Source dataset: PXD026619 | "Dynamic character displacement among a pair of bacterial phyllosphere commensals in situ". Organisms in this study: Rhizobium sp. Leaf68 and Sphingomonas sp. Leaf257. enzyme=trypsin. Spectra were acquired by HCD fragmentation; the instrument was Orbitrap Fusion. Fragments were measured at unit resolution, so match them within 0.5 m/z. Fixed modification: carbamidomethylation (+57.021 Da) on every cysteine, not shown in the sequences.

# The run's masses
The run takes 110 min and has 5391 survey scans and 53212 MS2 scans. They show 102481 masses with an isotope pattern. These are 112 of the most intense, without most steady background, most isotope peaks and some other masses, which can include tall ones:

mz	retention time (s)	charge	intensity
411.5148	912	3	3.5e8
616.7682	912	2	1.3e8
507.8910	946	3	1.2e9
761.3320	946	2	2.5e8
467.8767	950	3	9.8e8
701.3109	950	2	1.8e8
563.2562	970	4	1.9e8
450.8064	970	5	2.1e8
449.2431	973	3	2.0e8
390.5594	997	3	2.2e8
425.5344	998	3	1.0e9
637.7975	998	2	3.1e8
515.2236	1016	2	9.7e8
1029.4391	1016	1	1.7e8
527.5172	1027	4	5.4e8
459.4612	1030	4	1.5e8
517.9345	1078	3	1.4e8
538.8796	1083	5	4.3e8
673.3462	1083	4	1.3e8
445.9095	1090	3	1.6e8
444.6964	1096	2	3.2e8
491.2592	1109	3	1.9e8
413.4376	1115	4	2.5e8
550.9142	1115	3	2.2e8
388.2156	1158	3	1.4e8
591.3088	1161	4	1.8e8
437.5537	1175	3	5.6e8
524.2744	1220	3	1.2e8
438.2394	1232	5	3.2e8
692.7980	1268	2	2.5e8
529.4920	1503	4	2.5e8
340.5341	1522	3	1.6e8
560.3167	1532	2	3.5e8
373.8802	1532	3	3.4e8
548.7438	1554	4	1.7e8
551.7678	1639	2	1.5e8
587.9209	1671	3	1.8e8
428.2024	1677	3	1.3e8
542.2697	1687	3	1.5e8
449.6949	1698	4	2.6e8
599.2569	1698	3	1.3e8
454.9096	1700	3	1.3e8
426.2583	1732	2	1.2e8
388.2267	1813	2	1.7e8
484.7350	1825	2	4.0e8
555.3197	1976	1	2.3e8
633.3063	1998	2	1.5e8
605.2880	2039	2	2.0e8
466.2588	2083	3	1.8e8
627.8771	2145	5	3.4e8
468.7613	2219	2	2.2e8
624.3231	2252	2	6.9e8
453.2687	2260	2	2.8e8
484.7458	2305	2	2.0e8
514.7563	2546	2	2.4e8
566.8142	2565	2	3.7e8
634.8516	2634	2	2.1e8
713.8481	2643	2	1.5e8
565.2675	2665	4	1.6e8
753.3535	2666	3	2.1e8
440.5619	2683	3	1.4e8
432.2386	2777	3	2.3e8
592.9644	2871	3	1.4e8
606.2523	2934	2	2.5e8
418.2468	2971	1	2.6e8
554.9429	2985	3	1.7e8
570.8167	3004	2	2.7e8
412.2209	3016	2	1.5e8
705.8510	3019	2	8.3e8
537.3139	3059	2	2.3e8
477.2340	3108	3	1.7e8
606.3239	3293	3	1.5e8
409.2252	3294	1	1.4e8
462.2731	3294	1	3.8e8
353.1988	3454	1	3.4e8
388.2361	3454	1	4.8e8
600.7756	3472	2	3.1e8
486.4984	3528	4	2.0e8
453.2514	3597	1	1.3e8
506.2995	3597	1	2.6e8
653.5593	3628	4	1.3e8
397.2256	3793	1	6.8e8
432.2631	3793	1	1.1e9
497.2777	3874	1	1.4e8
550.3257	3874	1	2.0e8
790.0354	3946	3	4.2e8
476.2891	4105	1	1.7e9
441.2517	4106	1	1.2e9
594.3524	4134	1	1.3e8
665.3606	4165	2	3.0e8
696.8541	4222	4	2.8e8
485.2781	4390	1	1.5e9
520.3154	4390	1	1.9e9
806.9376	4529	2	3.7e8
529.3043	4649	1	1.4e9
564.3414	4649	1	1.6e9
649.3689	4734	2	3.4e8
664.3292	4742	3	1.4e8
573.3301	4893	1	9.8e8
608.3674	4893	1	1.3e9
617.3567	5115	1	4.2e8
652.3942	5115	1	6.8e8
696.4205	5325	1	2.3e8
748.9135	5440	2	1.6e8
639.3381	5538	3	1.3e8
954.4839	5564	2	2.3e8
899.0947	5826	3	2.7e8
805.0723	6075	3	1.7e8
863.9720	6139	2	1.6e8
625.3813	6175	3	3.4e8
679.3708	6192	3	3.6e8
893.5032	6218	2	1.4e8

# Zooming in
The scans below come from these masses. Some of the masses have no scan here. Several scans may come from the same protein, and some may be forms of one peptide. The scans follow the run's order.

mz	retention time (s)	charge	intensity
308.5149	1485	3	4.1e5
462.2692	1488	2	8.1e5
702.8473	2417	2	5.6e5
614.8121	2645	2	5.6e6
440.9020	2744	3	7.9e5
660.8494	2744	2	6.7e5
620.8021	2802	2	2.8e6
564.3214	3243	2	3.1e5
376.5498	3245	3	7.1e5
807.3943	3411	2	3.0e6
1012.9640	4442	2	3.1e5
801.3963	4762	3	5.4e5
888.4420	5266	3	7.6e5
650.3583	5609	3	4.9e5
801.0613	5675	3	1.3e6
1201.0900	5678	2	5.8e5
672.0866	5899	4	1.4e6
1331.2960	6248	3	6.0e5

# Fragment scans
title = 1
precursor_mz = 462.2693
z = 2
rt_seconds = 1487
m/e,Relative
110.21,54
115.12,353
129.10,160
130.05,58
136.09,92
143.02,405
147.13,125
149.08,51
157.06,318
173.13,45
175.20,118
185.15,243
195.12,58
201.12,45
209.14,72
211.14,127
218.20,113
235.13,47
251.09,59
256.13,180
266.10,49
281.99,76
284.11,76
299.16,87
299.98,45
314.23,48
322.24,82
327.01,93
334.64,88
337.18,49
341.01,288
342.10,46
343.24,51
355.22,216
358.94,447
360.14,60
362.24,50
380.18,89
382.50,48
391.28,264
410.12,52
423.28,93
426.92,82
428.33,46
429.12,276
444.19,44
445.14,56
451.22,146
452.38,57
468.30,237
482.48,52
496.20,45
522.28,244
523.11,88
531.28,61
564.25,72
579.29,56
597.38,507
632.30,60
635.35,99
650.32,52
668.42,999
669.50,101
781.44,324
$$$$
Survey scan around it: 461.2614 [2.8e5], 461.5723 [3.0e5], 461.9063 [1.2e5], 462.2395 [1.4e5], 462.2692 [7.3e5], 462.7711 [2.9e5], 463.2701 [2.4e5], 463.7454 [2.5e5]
Best hit: AALAELHAK
Match confidence: almost certain
Source protein: Beta-N-acetylglucosaminidase (HKX05_08170, A0A7Y7QST1, Sphingomonas sanguinis)
Explained peaks:
- 147.13: y1
- 218.20: y2
- 355.22: y3
- 468.30: y4
- 597.38: y5
- 668.42: y6
- 334.64: y6^2
- 781.44: y7
- 391.28: y7^2
- 426.92: y8^2
- 143.02: b2
- 256.13: b3
- 129.10: y1-18
- 201.12: y2-17
- 337.18: y3-18
- 579.29: y5-18
- 650.32: y6-18
- 115.12: a2
- 299.16: y5^2 or a4
- 110.21: H immonium
- 669.50: y6 13C

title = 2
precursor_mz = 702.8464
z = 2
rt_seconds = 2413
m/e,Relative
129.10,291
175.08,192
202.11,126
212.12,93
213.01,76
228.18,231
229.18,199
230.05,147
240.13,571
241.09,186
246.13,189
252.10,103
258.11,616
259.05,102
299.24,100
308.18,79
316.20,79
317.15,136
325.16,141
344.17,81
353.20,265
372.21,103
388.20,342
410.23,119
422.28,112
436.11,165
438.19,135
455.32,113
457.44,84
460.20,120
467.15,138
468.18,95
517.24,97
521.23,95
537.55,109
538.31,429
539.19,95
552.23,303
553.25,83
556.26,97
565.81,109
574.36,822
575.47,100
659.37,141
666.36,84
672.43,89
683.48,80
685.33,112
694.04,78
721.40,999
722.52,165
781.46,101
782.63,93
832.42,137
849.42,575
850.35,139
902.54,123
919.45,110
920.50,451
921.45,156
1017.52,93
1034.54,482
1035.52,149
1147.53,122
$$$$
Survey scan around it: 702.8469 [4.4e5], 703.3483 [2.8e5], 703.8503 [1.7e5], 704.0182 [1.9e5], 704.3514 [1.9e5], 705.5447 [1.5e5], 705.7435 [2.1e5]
Best hit: EQINAQFGEAAAR
Match confidence: almost certain
Source protein: DNA recombination protein RmuC homolog (rmuC, A0ABU5LL46, Sphingomonas sanguinis)
Explained peaks:
- 175.08: y1
- 246.13: y2
- 317.15: y3
- 388.20: y4
- 517.24: y5
- 574.36: y6
- 721.40: y7
- 849.42: y8
- 920.50: y9
- 1034.54: y10
- 1147.53: y11
- 258.11: b2
- 556.26: b5
- 228.18: y2-18
- 299.24: y3-18
- 832.42: y8-17
- 240.13: b2-18
- 353.20: b3-18
- 467.15: b4-18
- 538.31: b5-18
- 666.36: b6-18
- 1017.52: b9 or y10-17
- 694.04: parent-18^2
- 575.47: y6 13C
- 722.52: y7 13C
- 850.35: y8 13C
- 921.45: y9 13C
- 1035.52: y10 13C

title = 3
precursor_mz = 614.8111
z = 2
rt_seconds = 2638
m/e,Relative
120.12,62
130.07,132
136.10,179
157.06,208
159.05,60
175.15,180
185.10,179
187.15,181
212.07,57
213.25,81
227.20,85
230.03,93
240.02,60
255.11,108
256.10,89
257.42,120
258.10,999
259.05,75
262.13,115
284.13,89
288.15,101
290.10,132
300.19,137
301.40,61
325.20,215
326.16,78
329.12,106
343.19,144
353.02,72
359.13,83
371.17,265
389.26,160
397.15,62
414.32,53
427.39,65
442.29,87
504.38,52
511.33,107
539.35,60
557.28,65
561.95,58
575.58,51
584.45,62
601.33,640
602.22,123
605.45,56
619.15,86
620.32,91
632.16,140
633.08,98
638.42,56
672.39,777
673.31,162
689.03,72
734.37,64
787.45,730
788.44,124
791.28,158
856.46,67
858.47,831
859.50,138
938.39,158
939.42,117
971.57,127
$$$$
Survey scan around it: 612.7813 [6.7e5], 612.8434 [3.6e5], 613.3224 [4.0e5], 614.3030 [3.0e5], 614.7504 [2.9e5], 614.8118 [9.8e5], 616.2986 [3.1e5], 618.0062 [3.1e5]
Best hit: ADALADAPDTIR
Match confidence: almost certain
Source protein: Beta-N-acetylglucosaminidase (HKX05_08170, A0A7Y7QST1, Sphingomonas sanguinis)
Explained peaks:
- 175.15: y1
- 288.15: y2
- 389.26: y3
- 504.38: y4
- 601.33: y5
- 672.39: y6
- 787.45: y7
- 858.47: y8
- 971.57: y9
- 187.15: b2
- 258.10: b3
- 371.17: b4
- 442.29: b5
- 557.28: b6
- 157.06: y1-18
- 584.45: y5-17
- 240.02: b3-18
- 539.35: b6-18
- 159.05: a2
- 343.19: a4
- 414.32: a5
- 602.22: y5 13C
- 673.31: y6 13C
- 788.44: y7 13C
- 859.50: y8 13C

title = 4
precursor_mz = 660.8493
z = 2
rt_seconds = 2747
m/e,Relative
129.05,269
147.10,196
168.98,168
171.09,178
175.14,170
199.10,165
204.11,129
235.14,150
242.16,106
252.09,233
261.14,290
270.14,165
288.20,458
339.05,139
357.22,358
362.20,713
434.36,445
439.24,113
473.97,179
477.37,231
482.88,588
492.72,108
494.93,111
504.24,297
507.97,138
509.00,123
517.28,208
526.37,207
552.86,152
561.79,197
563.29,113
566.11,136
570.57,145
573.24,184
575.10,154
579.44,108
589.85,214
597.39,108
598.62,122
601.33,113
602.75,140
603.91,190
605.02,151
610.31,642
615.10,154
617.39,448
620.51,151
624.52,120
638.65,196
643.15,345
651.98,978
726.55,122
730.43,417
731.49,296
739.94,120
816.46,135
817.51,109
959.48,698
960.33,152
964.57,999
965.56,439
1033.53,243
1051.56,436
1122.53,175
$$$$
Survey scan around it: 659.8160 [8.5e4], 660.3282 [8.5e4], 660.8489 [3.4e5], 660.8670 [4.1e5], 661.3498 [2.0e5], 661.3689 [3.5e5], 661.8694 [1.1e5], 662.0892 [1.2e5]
Best hit: RFEALNIDTGGK
Match confidence: almost certain
Source protein: a variant or close relative of DNA recombination protein RmuC homolog (rmuC, A0ABU5LL46, Sphingomonas sanguinis)
Explained peaks:
- 147.10: y1
- 204.11: y2
- 261.14: y3
- 362.20: y4
- 504.24: b4
- 617.39: b5
- 959.48: b8
- 573.24: y6-17
- 816.46: a7
- 129.05: y1-18 or a1
- 651.98: parent-18^2
- 960.33: b8 13C

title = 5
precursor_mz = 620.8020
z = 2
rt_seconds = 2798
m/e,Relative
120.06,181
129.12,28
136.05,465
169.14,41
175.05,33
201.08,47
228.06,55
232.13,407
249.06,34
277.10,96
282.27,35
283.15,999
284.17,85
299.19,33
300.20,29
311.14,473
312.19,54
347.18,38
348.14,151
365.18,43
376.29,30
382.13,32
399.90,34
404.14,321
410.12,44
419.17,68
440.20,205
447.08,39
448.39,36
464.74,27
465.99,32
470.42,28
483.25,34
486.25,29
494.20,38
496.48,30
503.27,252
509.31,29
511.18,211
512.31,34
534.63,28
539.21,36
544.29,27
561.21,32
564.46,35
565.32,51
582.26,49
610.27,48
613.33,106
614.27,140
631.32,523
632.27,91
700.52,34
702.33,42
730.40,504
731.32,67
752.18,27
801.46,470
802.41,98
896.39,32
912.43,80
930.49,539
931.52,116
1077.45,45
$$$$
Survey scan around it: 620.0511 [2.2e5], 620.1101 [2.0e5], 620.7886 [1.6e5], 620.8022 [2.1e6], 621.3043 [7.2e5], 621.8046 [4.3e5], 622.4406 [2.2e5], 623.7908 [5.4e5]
Best hit: YFEAVQVGDGR
Match confidence: almost certain
Source protein: peptidoglycan lytic exotransglycosylase (N4G62_06930, A0ABU5LP92, Sphingomonas sanguinis)
Explained peaks:
- 175.05: y1
- 232.13: y2
- 347.18: y3
- 404.14: y4
- 503.27: y5
- 631.32: y6
- 730.40: y7
- 801.46: y8
- 930.49: y9
- 1077.45: y10
- 311.14: b2
- 440.20: b3
- 511.18: b4
- 610.27: b5
- 486.25: y5-17
- 613.33: y6-18
- 614.27: y6-17
- 912.43: y9-18
- 283.15: a2
- 483.25: a4
- 582.26: a5
- 120.06: F immonium
- 512.31: b4 13C
- 632.27: y6 13C
- 731.32: y7 13C
- 802.41: y8 13C
- 931.52: y9 13C

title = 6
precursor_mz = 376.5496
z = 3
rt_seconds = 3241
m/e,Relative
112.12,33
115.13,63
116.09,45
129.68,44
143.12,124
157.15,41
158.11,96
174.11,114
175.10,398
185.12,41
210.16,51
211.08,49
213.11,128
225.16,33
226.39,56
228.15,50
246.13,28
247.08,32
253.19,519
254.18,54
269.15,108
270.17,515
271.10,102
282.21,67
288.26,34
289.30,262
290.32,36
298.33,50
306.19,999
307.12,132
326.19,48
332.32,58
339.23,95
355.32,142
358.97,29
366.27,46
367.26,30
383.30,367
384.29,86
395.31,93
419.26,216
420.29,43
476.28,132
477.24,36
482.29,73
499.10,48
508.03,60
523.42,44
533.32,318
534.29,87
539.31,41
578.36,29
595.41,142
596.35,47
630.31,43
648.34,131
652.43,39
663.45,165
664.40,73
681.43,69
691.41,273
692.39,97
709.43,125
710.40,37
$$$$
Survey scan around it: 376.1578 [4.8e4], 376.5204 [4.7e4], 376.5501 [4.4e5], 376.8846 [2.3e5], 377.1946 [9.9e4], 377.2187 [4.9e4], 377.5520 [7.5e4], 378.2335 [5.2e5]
Best hit: LRLPDGGIMR
Match confidence: almost certain
Source protein: peptidoglycan lytic exotransglycosylase (N4G62_06930, A0ABU5LP92, Sphingomonas sanguinis)
Explained peaks:
- 175.10: y1
- 306.19: y2
- 419.26: y3
- 476.28: y4
- 533.32: y5
- 648.34: y6
- 339.23: y9^3
- 270.17: b2
- 383.30: b3
- 595.41: b5
- 298.33: b5^2
- 652.43: b6
- 709.43: b7
- 157.15: y1-18
- 158.11: y1-17
- 253.19: b2-17
- 366.27: b3-17
- 691.41: b7-18
- 355.32: a3 or b7^2
- 384.29: b3 13C
- 420.29: y3 13C
- 534.29: y5 13C
- 596.35: b5 13C
- 692.39: b7-18 13C
- 710.40: b7 13C

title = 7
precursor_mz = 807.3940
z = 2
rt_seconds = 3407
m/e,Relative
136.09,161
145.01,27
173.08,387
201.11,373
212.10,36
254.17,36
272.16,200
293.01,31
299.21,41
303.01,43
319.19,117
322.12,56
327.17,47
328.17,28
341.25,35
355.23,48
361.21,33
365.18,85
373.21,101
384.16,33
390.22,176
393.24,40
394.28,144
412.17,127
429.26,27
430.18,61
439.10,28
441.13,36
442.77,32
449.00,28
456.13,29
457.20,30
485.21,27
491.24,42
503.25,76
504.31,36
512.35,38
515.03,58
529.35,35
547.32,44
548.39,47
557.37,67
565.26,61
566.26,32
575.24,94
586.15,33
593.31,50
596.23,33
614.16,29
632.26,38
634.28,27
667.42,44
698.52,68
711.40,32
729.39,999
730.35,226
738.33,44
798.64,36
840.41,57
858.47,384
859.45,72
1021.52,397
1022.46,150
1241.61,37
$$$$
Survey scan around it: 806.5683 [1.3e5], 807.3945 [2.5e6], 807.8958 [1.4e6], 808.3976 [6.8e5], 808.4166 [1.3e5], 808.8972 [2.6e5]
Best hit: SLATGYYEPEIAGSR
Match confidence: almost certain
Source protein: peptidoglycan lytic exotransglycosylase (N4G62_06930, A0ABU5LP92, Sphingomonas sanguinis)
Explained peaks:
- 319.19: y3
- 390.22: y4
- 503.25: y5
- 632.26: y6
- 729.39: y7
- 365.18: y7^2
- 858.47: y8
- 1021.52: y9
- 1241.61: y11
- 201.11: b2
- 272.16: b3
- 373.21: b4
- 430.18: b5
- 593.31: b6
- 485.21: y5-18
- 711.40: y7-18
- 840.41: y8-18
- 254.17: b3-18
- 355.23: b4-18
- 412.17: b5-18
- 575.24: b6-18
- 738.33: b7-18
- 173.08: a2
- 565.26: a6
- 136.09: Y immonium
- 730.35: y7 13C
- 859.45: y8 13C
- 1022.46: y9 13C

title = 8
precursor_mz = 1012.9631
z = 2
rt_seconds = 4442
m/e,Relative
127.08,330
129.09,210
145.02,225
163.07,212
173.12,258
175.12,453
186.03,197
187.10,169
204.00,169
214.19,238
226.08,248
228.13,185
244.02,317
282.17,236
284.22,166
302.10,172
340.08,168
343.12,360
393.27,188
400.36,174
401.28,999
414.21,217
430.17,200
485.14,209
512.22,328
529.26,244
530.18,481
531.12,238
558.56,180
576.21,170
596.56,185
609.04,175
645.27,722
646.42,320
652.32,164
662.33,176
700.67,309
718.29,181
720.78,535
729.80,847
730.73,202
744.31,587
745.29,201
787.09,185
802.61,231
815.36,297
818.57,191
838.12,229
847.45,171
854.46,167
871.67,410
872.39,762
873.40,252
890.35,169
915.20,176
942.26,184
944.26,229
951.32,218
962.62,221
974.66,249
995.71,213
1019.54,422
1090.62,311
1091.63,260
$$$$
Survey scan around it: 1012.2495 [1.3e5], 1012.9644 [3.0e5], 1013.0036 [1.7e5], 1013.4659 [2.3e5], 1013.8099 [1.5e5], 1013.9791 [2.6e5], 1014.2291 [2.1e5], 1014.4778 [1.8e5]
Best hit: VSLNDYQDAFGAVDEPER
Match confidence: almost certain
Source protein: DNA recombination protein RmuC homolog (rmuC, A0ABU5LL46, Sphingomonas sanguinis)
Explained peaks:
- 175.12: y1
- 401.28: y3
- 530.18: y4
- 645.27: y5
- 744.31: y6
- 815.36: y7
- 872.39: y8
- 1019.54: y9
- 1090.62: y10
- 187.10: b2
- 414.21: b4
- 529.26: b5
- 282.17: b3-18
- 512.22: b5-17 or y4-18
- 854.46: y8-18 or y15-18^2
- 646.42: y5 13C
- 745.29: y6 13C
- 873.40: y8 13C
- 1091.63: y10 13C

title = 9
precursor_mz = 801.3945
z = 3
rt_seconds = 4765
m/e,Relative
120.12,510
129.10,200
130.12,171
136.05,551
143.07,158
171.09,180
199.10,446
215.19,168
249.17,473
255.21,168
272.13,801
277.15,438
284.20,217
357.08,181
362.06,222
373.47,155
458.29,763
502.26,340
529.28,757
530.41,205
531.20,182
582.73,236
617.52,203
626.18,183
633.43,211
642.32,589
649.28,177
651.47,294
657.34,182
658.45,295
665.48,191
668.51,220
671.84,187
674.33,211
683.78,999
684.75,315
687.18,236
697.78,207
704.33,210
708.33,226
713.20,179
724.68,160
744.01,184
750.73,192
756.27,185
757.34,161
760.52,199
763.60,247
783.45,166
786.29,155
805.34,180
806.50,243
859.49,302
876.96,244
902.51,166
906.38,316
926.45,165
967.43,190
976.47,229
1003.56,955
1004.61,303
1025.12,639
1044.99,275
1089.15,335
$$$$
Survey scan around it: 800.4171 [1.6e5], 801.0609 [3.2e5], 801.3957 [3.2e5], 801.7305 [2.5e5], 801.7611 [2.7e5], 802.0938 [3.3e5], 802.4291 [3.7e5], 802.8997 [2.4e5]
Best hit: no peptide assigned

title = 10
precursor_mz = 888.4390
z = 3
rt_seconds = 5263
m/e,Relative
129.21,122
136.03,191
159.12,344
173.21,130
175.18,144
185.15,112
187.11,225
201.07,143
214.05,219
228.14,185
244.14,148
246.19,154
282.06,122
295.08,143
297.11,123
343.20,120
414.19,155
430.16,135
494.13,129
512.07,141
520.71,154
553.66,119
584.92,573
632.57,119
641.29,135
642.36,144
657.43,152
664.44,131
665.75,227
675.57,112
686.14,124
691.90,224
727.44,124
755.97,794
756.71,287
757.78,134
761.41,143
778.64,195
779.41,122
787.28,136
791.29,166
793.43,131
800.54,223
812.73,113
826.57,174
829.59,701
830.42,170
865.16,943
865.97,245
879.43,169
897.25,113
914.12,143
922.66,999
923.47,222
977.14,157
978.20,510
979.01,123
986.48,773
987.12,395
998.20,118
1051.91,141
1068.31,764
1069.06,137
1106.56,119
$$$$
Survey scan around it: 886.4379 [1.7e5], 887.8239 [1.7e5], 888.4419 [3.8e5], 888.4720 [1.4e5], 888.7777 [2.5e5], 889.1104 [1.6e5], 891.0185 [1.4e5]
Against scan 8, the neutral mass is about 638.38 Da heavier. Shared peaks include scan 8's b2, b4 and y1.
Best hit: VSLNDYQDAFGAVDEPERQLGLAR
Match confidence: almost certain
Source protein: DNA recombination protein RmuC homolog (rmuC, A0ABU5LL46, Sphingomonas sanguinis)
Explained peaks:
- 175.18: y1
- 246.19: y2
- 657.43: y6
- 584.92: y10^2
- 642.36: y11^2
- 691.90: y12^2
- 727.44: y13^2
- 755.97: y14^2
- 829.59: y15^2
- 865.16: y16^2
- 922.66: y17^2
- 986.48: y18^2
- 826.57: y22^3
- 187.11: b2
- 414.19: b4
- 641.29: b12^2
- 228.14: y2-18
- 159.12: a2
- 1068.31: y19^2 or b19^2
- 136.03: Y immonium

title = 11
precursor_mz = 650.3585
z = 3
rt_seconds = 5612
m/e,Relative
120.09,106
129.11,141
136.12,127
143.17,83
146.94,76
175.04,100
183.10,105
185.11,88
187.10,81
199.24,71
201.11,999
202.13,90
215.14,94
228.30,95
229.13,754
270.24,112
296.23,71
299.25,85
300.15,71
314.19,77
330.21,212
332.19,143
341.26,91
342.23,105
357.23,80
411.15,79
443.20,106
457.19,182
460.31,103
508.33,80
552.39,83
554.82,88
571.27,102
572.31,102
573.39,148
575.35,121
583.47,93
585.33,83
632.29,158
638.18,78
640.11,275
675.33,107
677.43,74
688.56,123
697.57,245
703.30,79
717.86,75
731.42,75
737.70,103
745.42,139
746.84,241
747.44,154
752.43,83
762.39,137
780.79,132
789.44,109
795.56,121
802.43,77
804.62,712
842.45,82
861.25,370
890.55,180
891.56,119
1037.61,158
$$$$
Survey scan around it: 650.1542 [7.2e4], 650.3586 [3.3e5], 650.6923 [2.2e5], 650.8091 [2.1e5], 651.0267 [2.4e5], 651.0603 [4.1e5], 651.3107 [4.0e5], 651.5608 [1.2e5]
Best hit: DLIDVDLGAFTTDLKGKK
Match confidence: almost certain
Source protein: peptidoglycan lytic exotransglycosylase (N4G62_06930, A0ABU5LP92, Sphingomonas sanguinis)
Explained peaks:
- 332.19: y3
- 460.31: y4
- 573.39: y5
- 789.44: y7
- 890.55: y8
- 1037.61: y9
- 554.82: y10^2
- 583.47: y11^2
- 640.11: y12^2
- 697.57: y13^2
- 746.84: y14^2
- 804.62: y15^2
- 861.25: y16^2
- 229.13: b2
- 342.23: b3
- 457.19: b4
- 745.42: b14^2
- 129.11: y1-18
- 795.56: y15-18^2
- 201.11: a2
- 688.56: y6 or y13-18^2
- 120.09: F immonium
- 891.56: y8 13C

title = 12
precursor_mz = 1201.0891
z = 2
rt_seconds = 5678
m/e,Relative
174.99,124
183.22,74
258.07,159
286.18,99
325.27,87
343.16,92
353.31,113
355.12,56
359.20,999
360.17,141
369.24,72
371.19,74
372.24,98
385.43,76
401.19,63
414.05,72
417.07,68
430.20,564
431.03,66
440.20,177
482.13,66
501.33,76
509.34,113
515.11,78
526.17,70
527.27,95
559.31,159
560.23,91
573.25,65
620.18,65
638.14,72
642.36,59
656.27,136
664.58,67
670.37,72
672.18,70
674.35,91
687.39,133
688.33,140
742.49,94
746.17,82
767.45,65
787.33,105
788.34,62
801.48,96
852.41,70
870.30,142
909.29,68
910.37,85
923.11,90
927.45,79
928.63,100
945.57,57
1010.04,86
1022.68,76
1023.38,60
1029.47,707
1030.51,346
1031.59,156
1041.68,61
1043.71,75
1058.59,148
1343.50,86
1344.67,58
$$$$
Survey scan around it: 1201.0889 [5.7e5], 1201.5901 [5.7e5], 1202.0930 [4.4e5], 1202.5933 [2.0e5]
Best hit: EAGLSSELTGILSNPMNQEAPSR
Match confidence: almost certain
Source protein: Beta-N-acetylglucosaminidase (HKX05_08170, A0A7Y7QST1, Sphingomonas sanguinis)
Explained peaks:
- 174.99: y1
- 359.20: y3
- 430.20: y4
- 559.31: y5
- 687.39: y6
- 801.48: y7
- 1029.47: y9
- 1343.50: y12
- 258.07: b3
- 371.19: b4
- 674.35: b7
- 787.33: b8
- 945.57: b10
- 1058.59: b11
- 670.37: y6-17
- 183.22: b2-18
- 353.31: b4-18
- 440.20: b5-18
- 527.27: b6-18
- 656.27: b7-18
- 870.30: b9-18
- 927.45: b10-18
- 343.16: a4
- 360.17: y3 13C
- 431.03: y4 13C
- 788.34: b8 13C
- 1030.51: y9 13C

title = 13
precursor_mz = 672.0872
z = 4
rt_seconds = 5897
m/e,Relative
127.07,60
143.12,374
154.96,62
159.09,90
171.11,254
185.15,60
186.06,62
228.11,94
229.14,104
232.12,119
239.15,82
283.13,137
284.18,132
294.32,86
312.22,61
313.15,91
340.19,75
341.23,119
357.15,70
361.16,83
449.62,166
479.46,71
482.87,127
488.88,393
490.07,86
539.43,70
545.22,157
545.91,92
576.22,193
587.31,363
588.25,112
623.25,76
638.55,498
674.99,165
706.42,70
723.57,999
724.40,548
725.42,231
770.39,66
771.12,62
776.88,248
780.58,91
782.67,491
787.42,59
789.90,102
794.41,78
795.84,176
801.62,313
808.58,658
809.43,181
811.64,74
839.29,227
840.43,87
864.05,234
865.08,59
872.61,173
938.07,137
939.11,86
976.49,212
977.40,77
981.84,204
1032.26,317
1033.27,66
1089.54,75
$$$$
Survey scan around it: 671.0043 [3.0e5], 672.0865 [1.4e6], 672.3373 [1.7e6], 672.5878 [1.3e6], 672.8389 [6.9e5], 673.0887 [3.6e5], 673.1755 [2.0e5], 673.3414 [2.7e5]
Best hit: GLLGPGQTSMQGIVAWLHDHPEEGR
Match confidence: almost certain
Source protein: peptidoglycan lytic exotransglycosylase (N4G62_06930, A0ABU5LP92, Sphingomonas sanguinis)
Explained peaks:
- 232.12: y2
- 361.16: y3
- 587.31: y5
- 294.32: y5^2
- 839.29: y7
- 976.49: y8
- 488.88: y8^2
- 1089.54: y9
- 545.22: y9^2
- 638.55: y10^2
- 723.57: y12^2
- 482.87: y12^3
- 808.58: y14^2
- 539.43: y14^3
- 872.61: y15^2
- 938.07: y16^2
- 1032.26: y18^2
- 782.67: y21^3
- 801.62: y22^3
- 171.11: b2
- 341.23: b4
- 623.25: b7
- 312.22: b7^2
- 811.64: b9
- 771.12: y13-18^2
- 794.41: b9-17
- 789.90: b16-18^2
- 143.12: a2
- 724.40: y6 or b8
- 981.84: b19^2 or y17^2
- 159.09: W immonium
- 588.25: y5 13C
- 840.43: y7 13C
- 977.40: y8 13C

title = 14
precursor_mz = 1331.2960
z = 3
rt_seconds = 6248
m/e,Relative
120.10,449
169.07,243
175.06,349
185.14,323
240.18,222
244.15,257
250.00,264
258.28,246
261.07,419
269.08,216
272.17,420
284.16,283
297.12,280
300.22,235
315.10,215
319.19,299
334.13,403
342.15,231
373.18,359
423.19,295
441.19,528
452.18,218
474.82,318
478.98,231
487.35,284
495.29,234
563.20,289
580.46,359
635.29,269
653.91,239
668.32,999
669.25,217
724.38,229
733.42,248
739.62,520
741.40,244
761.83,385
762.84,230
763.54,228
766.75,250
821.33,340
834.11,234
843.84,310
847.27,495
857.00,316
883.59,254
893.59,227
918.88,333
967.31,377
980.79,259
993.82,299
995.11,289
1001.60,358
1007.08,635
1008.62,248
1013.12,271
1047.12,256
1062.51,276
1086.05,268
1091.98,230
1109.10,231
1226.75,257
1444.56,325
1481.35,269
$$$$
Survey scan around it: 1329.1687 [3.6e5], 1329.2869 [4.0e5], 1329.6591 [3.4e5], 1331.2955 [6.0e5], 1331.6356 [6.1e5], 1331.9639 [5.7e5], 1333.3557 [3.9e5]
Best hit: none found

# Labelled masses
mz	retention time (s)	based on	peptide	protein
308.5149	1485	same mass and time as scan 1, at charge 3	AALAELHAK	Beta-N-acetylglucosaminidase (A0A7Y7QST1)
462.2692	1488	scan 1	AALAELHAK	Beta-N-acetylglucosaminidase (A0A7Y7QST1)
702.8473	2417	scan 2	EQINAQFGEAAAR	rmuC
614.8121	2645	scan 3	ADALADAPDTIR	Beta-N-acetylglucosaminidase (A0A7Y7QST1)
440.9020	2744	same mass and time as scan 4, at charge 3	RFEALNIDTGGK	a variant or close relative of rmuC
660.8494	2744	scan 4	RFEALNIDTGGK	a variant or close relative of rmuC
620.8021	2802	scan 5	YFEAVQVGDGR	peptidoglycan lytic exotransglycosylase (A0ABU5LP92)
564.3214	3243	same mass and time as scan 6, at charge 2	LRLPDGGIMR	peptidoglycan lytic exotransglycosylase (A0ABU5LP92)
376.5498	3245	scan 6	LRLPDGGIMR	peptidoglycan lytic exotransglycosylase (A0ABU5LP92)
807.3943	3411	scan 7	SLATGYYEPEIAGSR	peptidoglycan lytic exotransglycosylase (A0ABU5LP92)
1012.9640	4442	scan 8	VSLNDYQDAFGAVDEPER	rmuC
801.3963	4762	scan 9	unlabelled	-
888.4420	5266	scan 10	VSLNDYQDAFGAVDEPERQLGLAR	rmuC
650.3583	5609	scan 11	DLIDVDLGAFTTDLKGKK	peptidoglycan lytic exotransglycosylase (A0ABU5LP92)
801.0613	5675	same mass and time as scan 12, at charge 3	EAGLSSELTGILSNPMNQEAPSR	Beta-N-acetylglucosaminidase (A0A7Y7QST1)
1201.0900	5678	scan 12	EAGLSSELTGILSNPMNQEAPSR	Beta-N-acetylglucosaminidase (A0A7Y7QST1)
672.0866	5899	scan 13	GLLGPGQTSMQGIVAWLHDHPEEGR	peptidoglycan lytic exotransglycosylase (A0ABU5LP92)
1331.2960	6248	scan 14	unlabelled	-

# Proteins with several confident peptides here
- Scans 1, 3 and 12: 3 peptides of Beta-N-acetylglucosaminidase (HKX05_08170, A0A7Y7QST1, Sphingomonas sanguinis). These scans cover residues 424-446 and 532-552 of its 649 residues.
- Scans 2, 4, 8 and 10: 4 peptides of DNA recombination protein RmuC homolog (rmuC, A0ABU5LL46, Sphingomonas sanguinis) or of its close relatives.
- Scans 5, 6, 7, 11 and 13: 5 peptides of peptidoglycan lytic exotransglycosylase (N4G62_06930, A0ABU5LP92, Sphingomonas sanguinis). These scans cover residues 167-192, 208-225, 276-285 and 307-331 of its 455 residues.